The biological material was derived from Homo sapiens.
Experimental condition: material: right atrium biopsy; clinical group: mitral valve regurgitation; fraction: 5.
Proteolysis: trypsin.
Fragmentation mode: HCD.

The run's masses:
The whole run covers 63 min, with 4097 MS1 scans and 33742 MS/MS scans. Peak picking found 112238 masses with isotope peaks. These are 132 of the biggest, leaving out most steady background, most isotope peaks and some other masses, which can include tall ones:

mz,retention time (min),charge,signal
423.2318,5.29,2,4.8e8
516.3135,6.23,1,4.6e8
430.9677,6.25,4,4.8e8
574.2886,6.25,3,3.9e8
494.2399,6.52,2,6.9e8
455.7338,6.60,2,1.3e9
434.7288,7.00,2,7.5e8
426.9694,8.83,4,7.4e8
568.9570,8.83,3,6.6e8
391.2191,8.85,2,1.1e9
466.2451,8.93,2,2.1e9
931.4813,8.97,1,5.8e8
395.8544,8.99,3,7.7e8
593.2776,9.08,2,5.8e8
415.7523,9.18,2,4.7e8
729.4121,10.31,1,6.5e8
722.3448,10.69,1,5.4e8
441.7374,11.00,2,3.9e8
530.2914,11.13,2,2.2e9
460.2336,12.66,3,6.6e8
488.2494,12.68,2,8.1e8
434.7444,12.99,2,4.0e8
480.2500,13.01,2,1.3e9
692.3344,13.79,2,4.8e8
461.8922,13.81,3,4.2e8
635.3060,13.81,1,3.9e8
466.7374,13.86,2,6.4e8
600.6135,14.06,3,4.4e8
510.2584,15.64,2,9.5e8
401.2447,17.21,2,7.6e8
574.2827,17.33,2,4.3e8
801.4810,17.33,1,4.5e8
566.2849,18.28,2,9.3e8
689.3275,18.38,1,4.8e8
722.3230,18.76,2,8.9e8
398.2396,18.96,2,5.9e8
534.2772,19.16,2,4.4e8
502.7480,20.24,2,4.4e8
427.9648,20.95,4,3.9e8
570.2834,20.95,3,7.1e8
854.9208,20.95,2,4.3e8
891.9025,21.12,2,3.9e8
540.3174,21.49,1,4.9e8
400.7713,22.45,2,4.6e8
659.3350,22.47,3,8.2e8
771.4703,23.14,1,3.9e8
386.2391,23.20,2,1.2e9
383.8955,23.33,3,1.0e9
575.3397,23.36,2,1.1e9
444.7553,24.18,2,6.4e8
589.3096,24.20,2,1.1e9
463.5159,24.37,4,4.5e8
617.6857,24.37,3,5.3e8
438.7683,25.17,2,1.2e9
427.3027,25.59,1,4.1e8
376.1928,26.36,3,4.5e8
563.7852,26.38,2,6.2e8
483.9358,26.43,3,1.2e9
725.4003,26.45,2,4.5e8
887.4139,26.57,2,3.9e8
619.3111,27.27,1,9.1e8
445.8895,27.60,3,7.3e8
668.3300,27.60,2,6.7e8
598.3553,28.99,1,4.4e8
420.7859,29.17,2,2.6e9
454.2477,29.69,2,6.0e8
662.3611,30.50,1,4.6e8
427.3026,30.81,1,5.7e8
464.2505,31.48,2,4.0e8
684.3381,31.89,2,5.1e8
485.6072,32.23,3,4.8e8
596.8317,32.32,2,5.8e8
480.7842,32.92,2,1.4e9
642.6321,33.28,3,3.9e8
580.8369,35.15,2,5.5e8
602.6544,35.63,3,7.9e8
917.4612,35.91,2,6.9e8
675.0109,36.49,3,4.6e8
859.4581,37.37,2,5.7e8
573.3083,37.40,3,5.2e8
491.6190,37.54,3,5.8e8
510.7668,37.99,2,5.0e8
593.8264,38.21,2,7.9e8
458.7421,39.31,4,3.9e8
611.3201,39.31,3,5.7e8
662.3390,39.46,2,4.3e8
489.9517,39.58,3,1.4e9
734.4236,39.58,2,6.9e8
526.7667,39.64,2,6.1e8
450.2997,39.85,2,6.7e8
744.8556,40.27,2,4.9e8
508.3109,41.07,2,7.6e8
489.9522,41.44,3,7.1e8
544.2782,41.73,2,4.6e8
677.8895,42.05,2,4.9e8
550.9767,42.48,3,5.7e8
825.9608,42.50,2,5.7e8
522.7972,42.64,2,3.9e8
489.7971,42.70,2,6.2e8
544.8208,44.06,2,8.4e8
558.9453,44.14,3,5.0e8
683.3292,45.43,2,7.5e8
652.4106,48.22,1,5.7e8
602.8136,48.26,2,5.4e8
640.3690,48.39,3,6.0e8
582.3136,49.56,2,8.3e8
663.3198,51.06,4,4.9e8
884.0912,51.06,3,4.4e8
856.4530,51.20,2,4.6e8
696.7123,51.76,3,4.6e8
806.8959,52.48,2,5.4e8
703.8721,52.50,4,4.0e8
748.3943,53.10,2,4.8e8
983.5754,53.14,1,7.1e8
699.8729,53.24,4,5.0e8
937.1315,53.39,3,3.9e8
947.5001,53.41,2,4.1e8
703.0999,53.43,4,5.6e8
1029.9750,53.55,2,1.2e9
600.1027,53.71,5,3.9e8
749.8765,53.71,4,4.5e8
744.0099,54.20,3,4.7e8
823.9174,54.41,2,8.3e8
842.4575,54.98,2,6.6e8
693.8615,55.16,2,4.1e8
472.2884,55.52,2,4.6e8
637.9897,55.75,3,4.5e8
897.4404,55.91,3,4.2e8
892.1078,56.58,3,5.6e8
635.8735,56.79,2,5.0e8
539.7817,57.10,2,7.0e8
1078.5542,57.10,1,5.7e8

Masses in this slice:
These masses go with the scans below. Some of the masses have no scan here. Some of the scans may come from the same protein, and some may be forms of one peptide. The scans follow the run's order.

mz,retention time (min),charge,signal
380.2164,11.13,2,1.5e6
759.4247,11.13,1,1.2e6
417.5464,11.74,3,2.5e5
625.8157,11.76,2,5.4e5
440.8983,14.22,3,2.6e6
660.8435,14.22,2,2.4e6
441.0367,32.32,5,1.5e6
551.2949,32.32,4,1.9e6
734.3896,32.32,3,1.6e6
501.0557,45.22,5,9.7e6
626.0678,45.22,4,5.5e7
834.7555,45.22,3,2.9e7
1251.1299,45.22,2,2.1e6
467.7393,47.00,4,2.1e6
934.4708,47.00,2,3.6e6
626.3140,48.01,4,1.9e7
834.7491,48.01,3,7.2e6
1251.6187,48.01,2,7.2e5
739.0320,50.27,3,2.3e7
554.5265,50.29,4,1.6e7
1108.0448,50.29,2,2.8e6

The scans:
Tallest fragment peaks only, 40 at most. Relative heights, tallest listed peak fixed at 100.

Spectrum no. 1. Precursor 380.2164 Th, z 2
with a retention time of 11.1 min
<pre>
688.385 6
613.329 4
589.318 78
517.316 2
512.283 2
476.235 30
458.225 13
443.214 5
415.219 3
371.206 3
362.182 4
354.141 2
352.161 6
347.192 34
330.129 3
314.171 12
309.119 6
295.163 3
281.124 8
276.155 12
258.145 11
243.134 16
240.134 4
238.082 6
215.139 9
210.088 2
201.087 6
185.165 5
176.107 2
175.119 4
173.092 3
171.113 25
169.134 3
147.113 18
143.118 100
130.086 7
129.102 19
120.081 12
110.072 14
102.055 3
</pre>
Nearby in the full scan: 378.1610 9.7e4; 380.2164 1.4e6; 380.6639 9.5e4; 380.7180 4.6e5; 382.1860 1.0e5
ID: AVIEAEK
Match probability: 0.99
Source protein: Erlin-1 (ERLIN1, O75477)
Ions assigned:
- y1, 147.113
- y2, 276.155
- y3, 347.192
- y4, 476.235
- y5, 589.318
- y5++, 295.163
- y6, 688.385
- b2, 171.113
- y1-H2O, 129.102
- y1-NH3, 130.086
- y2-H2O, 258.145
- y4-H2O, 458.225
- a2, 143.118
- internal-EA-CO, 173.092
- internal-EA, 201.087
- internal-IE-CO, 215.139
- internal-IE, 243.134
- internal-IEA, 314.171
- internal-EAE, 330.129
- internal-IEAE, 443.214
- imm E, 102.055

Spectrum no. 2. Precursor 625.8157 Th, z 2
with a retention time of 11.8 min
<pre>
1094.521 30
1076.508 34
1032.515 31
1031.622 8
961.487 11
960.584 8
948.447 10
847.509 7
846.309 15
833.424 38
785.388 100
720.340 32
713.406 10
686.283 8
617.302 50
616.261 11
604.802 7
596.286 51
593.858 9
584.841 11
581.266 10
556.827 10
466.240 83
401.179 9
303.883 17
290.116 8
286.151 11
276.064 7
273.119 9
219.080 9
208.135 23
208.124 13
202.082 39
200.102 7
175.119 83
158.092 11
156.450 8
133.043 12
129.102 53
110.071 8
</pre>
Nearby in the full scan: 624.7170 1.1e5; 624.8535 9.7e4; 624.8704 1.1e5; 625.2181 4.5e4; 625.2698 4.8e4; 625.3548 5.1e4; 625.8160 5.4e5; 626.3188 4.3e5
ID: SNAQIRDYQR
Match probability: 0.99
Source protein: FERM, ARHGEF and pleckstrin domain-containing protein 1 (FARP1, Q9Y4F1)
Ions assigned:
- y1, 175.119
- y3, 466.240
- y4, 581.266
- b2, 202.082
- b3, 273.119
- b4, 401.179
- b7, 785.388
- b8, 948.447
- b9, 1076.508
- y1-NH3, 158.092
- y2-NH3, 286.151
- y5-NH3, 720.340
- y6-NH3, 833.424
- y7-NH3, 961.487
- y8-NH3, 1032.515
- p-NH3++, 617.302
- internal-AQ, 200.102

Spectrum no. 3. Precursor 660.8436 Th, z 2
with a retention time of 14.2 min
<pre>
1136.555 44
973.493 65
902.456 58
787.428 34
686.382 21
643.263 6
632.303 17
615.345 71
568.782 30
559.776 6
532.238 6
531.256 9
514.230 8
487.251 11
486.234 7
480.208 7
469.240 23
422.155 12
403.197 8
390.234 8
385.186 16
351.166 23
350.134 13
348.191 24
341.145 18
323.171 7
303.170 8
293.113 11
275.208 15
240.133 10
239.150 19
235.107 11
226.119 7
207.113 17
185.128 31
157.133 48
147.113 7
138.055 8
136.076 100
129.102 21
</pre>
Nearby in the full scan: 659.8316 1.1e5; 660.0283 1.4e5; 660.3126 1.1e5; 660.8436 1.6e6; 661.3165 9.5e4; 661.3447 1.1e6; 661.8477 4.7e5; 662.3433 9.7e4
ID: ALYADTAPQDKK
Match probability: 0.99
Source protein: Isoform 2 of Sarcalumenin (SRL, Q86TD4-1)
Ions assigned:
- y1, 147.113
- y2, 275.208
- y3, 390.234
- y5, 615.345
- y6, 686.382
- y7, 787.428
- y8, 902.456
- y9, 973.493
- y9++, 487.251
- y10, 1136.555
- y10++, 568.782
- b2, 185.128
- b3, 348.191
- y1-H2O, 129.102
- y10-H2O++, 559.776
- a2, 157.133
- internal-YA-CO, 207.113
- internal-PQ, 226.119
- internal-YA, 235.107
- internal-PQD, 341.145
- internal-YAD, 350.134
- internal-PQDK, 469.240
- imm Y, 136.076

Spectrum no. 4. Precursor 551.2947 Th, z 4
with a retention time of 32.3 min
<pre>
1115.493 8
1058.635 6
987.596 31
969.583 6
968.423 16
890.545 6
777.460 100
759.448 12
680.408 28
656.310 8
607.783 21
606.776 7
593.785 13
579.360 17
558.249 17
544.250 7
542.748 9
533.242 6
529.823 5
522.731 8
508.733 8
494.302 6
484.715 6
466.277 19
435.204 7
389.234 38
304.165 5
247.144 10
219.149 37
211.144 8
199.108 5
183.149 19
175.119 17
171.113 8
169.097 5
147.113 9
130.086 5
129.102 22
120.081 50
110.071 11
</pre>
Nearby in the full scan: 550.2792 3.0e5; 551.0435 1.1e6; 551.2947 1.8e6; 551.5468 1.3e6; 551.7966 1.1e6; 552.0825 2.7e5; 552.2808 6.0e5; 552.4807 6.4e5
ID: VFGAHKDC[Carbamidomethyl]EVAPLPTIYKR at M+1
Match probability: 0.99
Source protein: Tripartite motif-containing protein 54 (TRIM54, Q9BYV2)
Ions assigned:
- y1, 175.119
- y3, 466.277
- y4, 579.360
- y5, 680.408
- y6, 777.460
- y6++, 389.234
- y7, 890.545
- y8, 987.596
- y8++, 494.302
- y9, 1058.635
- y9++, 529.823
- b2, 247.144
- b3, 304.165
- b9++, 522.731
- b11++, 607.783
- b12++, 656.310
- y6-H2O, 759.448
- y8-H2O, 969.583
- a2, 219.149
- internal-AP, 169.097
- internal-VA, 171.113
- internal-PL-CO, 183.149
- internal-PT, 199.108
- internal-PL, 211.144
- imm H, 110.071
- imm F, 120.081

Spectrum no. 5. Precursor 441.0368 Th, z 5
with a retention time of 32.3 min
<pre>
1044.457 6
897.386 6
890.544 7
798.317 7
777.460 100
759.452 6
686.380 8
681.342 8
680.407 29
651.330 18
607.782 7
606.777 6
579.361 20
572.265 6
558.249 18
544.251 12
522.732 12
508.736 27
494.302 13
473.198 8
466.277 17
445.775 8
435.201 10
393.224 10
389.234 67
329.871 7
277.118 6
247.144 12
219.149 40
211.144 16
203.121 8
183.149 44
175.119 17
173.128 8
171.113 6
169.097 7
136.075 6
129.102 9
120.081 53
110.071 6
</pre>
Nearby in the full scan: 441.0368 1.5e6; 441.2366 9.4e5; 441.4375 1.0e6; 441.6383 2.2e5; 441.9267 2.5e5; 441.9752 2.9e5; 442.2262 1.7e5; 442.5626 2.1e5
ID: VFGAHKDC[Carbamidomethyl]EVAPLPTIYKR
Match probability: 0.99
Source protein: Tripartite motif-containing protein 54 (TRIM54, Q9BYV2)
Ions assigned:
- y1, 175.119
- y3, 466.277
- y4, 579.361
- y5, 680.407
- y6, 777.460
- y6++, 389.234
- y7, 890.544
- y7++, 445.775
- y8++, 494.302
- y8+++, 329.871
- b2, 247.144
- b9, 1044.457
- b9++, 522.732
- b10++, 572.265
- b11++, 607.782
- y6-H2O, 759.452
- a2, 219.149
- internal-AP, 169.097
- internal-VA, 171.113
- internal-PL-CO, 183.149
- internal-PL, 211.144
- imm H, 110.071
- imm F, 120.081
- imm Y, 136.075

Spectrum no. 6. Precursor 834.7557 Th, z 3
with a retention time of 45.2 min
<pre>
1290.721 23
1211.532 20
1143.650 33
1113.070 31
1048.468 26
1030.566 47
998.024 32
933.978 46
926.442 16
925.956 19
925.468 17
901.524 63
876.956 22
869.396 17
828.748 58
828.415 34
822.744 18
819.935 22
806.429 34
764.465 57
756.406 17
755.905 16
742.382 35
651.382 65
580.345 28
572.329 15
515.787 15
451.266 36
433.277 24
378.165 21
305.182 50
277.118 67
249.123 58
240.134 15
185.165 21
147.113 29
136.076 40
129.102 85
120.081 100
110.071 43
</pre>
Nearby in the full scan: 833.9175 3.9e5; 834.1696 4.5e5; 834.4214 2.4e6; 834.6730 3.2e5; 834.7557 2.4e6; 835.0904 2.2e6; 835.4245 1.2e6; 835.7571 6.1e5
ID: FETEKNNGAGYFLEHLAFKGTK at M+1
Match probability: 0.99
Source protein: Cytochrome b-c1 complex subunit 1, mitochondrial (UQCRC1, P31930)
Ions assigned:
- y1, 147.113
- y3, 305.182
- y4, 433.277
- y5, 580.345
- y6, 651.382
- y7, 764.465
- y8, 901.524
- y8++, 451.266
- y9, 1030.566
- y9++, 515.787
- y10, 1143.650
- y10++, 572.329
- y11, 1290.721
- y13++, 755.905
- y15++, 819.935
- y16++, 876.956
- y17++, 933.978
- y18++, 998.024
- y20++, 1113.070
- y20+++, 742.382
- b2, 277.118
- b3, 378.165
- b10, 1048.468
- b11, 1211.532
- b15++, 869.396
- y1-H2O, 129.102
- y17-NH3++, 925.468
- a2, 249.123
- p-H2O+++, 828.415
- p-NH3+++, 828.748
- imm H, 110.071
- imm F, 120.081
- imm Y, 136.076
- y13++ isotope, 756.406

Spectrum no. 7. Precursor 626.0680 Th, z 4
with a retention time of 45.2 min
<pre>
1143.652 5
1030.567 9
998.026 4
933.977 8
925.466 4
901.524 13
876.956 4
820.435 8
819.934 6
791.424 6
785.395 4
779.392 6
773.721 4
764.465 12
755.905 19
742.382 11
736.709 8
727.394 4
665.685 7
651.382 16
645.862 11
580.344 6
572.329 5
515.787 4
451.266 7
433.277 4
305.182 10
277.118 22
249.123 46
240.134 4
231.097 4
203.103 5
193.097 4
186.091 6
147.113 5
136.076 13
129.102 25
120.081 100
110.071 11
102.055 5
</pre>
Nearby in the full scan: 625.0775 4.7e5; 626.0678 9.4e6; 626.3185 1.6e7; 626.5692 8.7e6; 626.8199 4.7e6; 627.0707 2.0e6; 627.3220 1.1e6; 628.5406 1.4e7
ID: FETEKNNGAGYFLEHLAFKGTK
Match probability: 0.99
Source protein: Cytochrome b-c1 complex subunit 1, mitochondrial (UQCRC1, P31930)
Ions assigned:
- y1, 147.113
- y3, 305.182
- y4, 433.277
- y5, 580.344
- y6, 651.382
- y7, 764.465
- y8, 901.524
- y8++, 451.266
- y9, 1030.567
- y9++, 515.787
- y10, 1143.652
- y10++, 572.329
- y11++, 645.862
- y12++, 727.394
- y13++, 755.905
- y14++, 791.424
- y15++, 819.934
- y16++, 876.956
- y17++, 933.977
- y18++, 998.026
- y18+++, 665.685
- y20+++, 742.382
- y21+++, 785.395
- b2, 277.118
- y1-H2O, 129.102
- y17-NH3++, 925.466
- a2, 249.123
- internal-ET-CO, 203.103
- internal-ET, 231.097
- imm E, 102.055
- imm H, 110.071
- imm F, 120.081
- imm Y, 136.076
- y15++ isotope, 820.435

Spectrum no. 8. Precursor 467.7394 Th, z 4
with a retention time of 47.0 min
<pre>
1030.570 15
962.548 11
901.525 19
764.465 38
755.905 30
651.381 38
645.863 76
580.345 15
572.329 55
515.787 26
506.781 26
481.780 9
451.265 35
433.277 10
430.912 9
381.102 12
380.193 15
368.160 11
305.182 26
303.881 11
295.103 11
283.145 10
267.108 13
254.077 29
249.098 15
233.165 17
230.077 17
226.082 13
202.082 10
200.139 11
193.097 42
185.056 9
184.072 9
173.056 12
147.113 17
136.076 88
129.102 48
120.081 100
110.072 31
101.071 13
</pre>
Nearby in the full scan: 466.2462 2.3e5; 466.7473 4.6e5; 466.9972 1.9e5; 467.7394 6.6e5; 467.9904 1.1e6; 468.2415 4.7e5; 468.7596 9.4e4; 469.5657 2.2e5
Against scan 7, this peptide measures about 633.31 Da lighter. The peaks in common include that scan's y7, y8, y8++, y9, y9++, y10++, y11++ and y13++.
ID: NN[Deamidated]GAGYFLEHLAFKGTK
Match probability: 0.90
Not ruled out: N[Deamidated]NGAGYFLEHLAFKGTK, probability 0.05
Source protein: Cytochrome b-c1 complex subunit 1, mitochondrial (UQCRC1, P31930)
Ions assigned under the best match:
- y1, 147.113
- y3, 305.182
- y4, 433.277
- y5, 580.345
- y6, 651.381
- y7, 764.465
- y8, 901.525
- y8++, 451.265
- y9, 1030.570
- y9++, 515.787
- y10++, 572.329
- y11++, 645.863
- y11+++, 430.912
- y13++, 755.905
- b2, 230.077
- y1-H2O, 129.102
- y9-H2O++, 506.781
- a2, 202.082
- internal-N[Deamidated]G, 173.056
- internal-EH-H2O, 249.098
- internal-EH, 267.108
- internal-GYF, 368.160
- internal-LEH, 380.193
- imm H, 110.072
- imm F, 120.081
- imm Y, 136.076

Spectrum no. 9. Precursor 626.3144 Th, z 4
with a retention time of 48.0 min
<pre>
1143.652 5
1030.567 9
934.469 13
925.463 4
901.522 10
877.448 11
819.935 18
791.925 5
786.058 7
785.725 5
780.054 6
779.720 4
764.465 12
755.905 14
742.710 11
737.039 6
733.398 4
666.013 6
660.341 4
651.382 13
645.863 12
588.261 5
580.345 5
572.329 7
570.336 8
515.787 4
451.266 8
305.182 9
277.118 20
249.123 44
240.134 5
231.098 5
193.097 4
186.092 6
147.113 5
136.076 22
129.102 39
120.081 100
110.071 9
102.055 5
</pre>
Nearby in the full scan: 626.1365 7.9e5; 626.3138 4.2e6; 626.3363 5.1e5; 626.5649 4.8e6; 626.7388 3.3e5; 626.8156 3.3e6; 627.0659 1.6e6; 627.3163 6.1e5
Relative to scan 7, the neutral mass is about 0.99 Da heavier. Recurring here: that scan's y8++, y9, y9++, y10, y10++, y11++, y13++ and y15++. Moved by the same mass, divided by the ion's charge: scan 7's y16++ to 877.448, y17++ to 934.469, y18+++ to 666.013, y20+++ to 742.710, y21+++ to 785.725.
ID: FETEKNN[Deamidated]GAGYFLEHLAFKGTK
Match probability: 0.95
Source protein: Cytochrome b-c1 complex subunit 1, mitochondrial (UQCRC1, P31930)
Ions assigned:
- y1, 147.113
- y3, 305.182
- y5, 580.345
- y6, 651.382
- y7, 764.465
- y8, 901.522
- y8++, 451.266
- y9, 1030.567
- y9++, 515.787
- y10, 1143.652
- y10++, 572.329
- y11++, 645.863
- y13++, 755.905
- y15++, 819.935
- y16++, 877.448
- y17++, 934.469
- y18+++, 666.013
- y20+++, 742.710
- y21+++, 785.725
- b2, 277.118
- y1-H2O, 129.102
- y17-H2O++, 925.463
- a2, 249.123
- internal-ET, 231.098
- imm E, 102.055
- imm H, 110.071
- imm F, 120.081
- imm Y, 136.076
- y21+++ isotope, 786.058

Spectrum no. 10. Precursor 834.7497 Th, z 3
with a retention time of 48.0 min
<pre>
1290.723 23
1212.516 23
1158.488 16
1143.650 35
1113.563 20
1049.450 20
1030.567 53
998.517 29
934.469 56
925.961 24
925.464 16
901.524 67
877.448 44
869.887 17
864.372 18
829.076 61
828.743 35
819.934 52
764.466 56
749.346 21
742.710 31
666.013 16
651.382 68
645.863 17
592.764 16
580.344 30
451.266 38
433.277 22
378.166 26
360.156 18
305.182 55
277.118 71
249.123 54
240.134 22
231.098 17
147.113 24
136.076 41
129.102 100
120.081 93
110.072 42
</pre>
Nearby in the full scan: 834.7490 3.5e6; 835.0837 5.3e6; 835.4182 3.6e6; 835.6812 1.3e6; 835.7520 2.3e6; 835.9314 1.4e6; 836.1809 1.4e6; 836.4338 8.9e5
The same neutral mass as scan 9, at another charge and at about the same time. Shared peaks include that scan's y8++, y9, y10, y11++, y15++, y16++, y17++ and y20+++.
ID: FETEKNN[Deamidated]GAGYFLEHLAFKGTK
Match probability: 0.99
Source protein: Cytochrome b-c1 complex subunit 1, mitochondrial (UQCRC1, P31930)
Ions assigned:
- y1, 147.113
- y3, 305.182
- y4, 433.277
- y5, 580.344
- y6, 651.382
- y7, 764.466
- y8, 901.524
- y8++, 451.266
- y9, 1030.567
- y10, 1143.650
- y11, 1290.723
- y11++, 645.863
- y15++, 819.934
- y16++, 877.448
- y17++, 934.469
- y18++, 998.517
- y20++, 1113.563
- y20+++, 742.710
- b2, 277.118
- b3, 378.166
- b6, 749.346
- b7, 864.372
- b10, 1049.450
- b11, 1212.516
- b15++, 869.887
- y1-H2O, 129.102
- y17-H2O++, 925.464
- y17-NH3++, 925.961
- b3-H2O, 360.156
- a2, 249.123
- p-H2O+++, 828.743
- p-NH3+++, 829.076
- internal-ET, 231.098
- imm H, 110.072
- imm F, 120.081
- imm Y, 136.076

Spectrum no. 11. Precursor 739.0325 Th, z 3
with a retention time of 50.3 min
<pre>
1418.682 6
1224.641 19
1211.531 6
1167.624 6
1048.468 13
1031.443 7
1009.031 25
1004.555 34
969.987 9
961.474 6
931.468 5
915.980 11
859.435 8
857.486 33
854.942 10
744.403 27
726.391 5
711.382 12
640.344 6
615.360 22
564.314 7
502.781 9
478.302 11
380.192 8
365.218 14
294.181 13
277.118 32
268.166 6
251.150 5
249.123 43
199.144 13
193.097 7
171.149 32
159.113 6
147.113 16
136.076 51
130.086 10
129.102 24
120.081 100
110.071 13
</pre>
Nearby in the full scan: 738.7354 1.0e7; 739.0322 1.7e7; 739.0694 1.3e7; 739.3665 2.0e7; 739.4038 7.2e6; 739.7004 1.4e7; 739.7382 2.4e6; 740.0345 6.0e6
Against scan 7, this peptide measures about 286.17 Da lighter. Recurring here: scan 7's b2 and y1. Moved by the same mass: scan 7's y5 to 294.181 (y2 here), y6 to 365.218 (y3 here), y7 to 478.302 (y4 here), y8 to 615.360 (y5 here), y9 to 744.403 (y6 here).
ID: FETEKNNGAGYFLEHLAFK
Match probability: 0.99
Source protein: Cytochrome b-c1 complex subunit 1, mitochondrial (UQCRC1, P31930)
Ions assigned:
- y1, 147.113
- y2, 294.181
- y3, 365.218
- y4, 478.302
- y5, 615.360
- y6, 744.403
- y7, 857.486
- y8, 1004.555
- y8++, 502.781
- y9, 1167.624
- y10, 1224.641
- y15++, 854.942
- y17++, 969.987
- b2, 277.118
- b10, 1048.468
- b11, 1211.531
- y1-H2O, 129.102
- y1-NH3, 130.086
- y6-H2O, 726.391
- b10-NH3, 1031.443
- a2, 249.123
- internal-HL, 251.150
- internal-LEH, 380.192
- imm H, 110.071
- imm F, 120.081
- imm Y, 136.076

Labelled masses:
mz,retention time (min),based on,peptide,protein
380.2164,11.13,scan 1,AVIEAEK,ERLIN1
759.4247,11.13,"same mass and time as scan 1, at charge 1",AVIEAEK,ERLIN1
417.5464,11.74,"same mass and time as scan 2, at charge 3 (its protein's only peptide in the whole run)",SNAQIRDYQR,FARP1 (rests on one peptide)
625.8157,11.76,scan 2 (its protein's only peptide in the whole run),SNAQIRDYQR,FARP1 (rests on one peptide)
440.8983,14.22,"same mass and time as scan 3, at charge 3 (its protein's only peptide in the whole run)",ALYADTAPQDKK,SRL (rests on one peptide)
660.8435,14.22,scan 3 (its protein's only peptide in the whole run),ALYADTAPQDKK,SRL (rests on one peptide)
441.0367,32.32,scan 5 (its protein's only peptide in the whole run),VFGAHKDC[Carbamidomethyl]EVAPLPTIYKR,TRIM54 (rests on one peptide)
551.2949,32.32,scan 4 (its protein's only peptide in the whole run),VFGAHKDC[Carbamidomethyl]EVAPLPTIYKR at M+1,TRIM54 (rests on one peptide)
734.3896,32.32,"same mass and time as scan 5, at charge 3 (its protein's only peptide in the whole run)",VFGAHKDC[Carbamidomethyl]EVAPLPTIYKR,TRIM54 (rests on one peptide)
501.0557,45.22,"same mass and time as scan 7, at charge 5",FETEKNNGAGYFLEHLAFKGTK,UQCRC1
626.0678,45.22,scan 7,FETEKNNGAGYFLEHLAFKGTK,UQCRC1
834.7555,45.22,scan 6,FETEKNNGAGYFLEHLAFKGTK at M+1,UQCRC1
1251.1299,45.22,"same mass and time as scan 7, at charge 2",FETEKNNGAGYFLEHLAFKGTK,UQCRC1
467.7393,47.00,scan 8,NN[Deamidated]GAGYFLEHLAFKGTK (site uncertain),UQCRC1
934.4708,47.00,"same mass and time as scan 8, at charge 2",NN[Deamidated]GAGYFLEHLAFKGTK (site uncertain),UQCRC1
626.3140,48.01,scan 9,FETEKNN[Deamidated]GAGYFLEHLAFKGTK,UQCRC1
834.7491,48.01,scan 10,FETEKNN[Deamidated]GAGYFLEHLAFKGTK,UQCRC1
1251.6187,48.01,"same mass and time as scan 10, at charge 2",FETEKNN[Deamidated]GAGYFLEHLAFKGTK,UQCRC1
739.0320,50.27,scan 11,FETEKNNGAGYFLEHLAFK,UQCRC1
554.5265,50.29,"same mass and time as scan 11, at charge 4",FETEKNNGAGYFLEHLAFK,UQCRC1
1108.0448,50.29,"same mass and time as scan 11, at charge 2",FETEKNNGAGYFLEHLAFK,UQCRC1

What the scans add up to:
- Scans 6, 7, 8, 9, 10 and 11: 3 peptides of Cytochrome b-c1 complex subunit 1, mitochondrial (UQCRC1, P31930). These scans cover residues 81-102 of its 480 residues.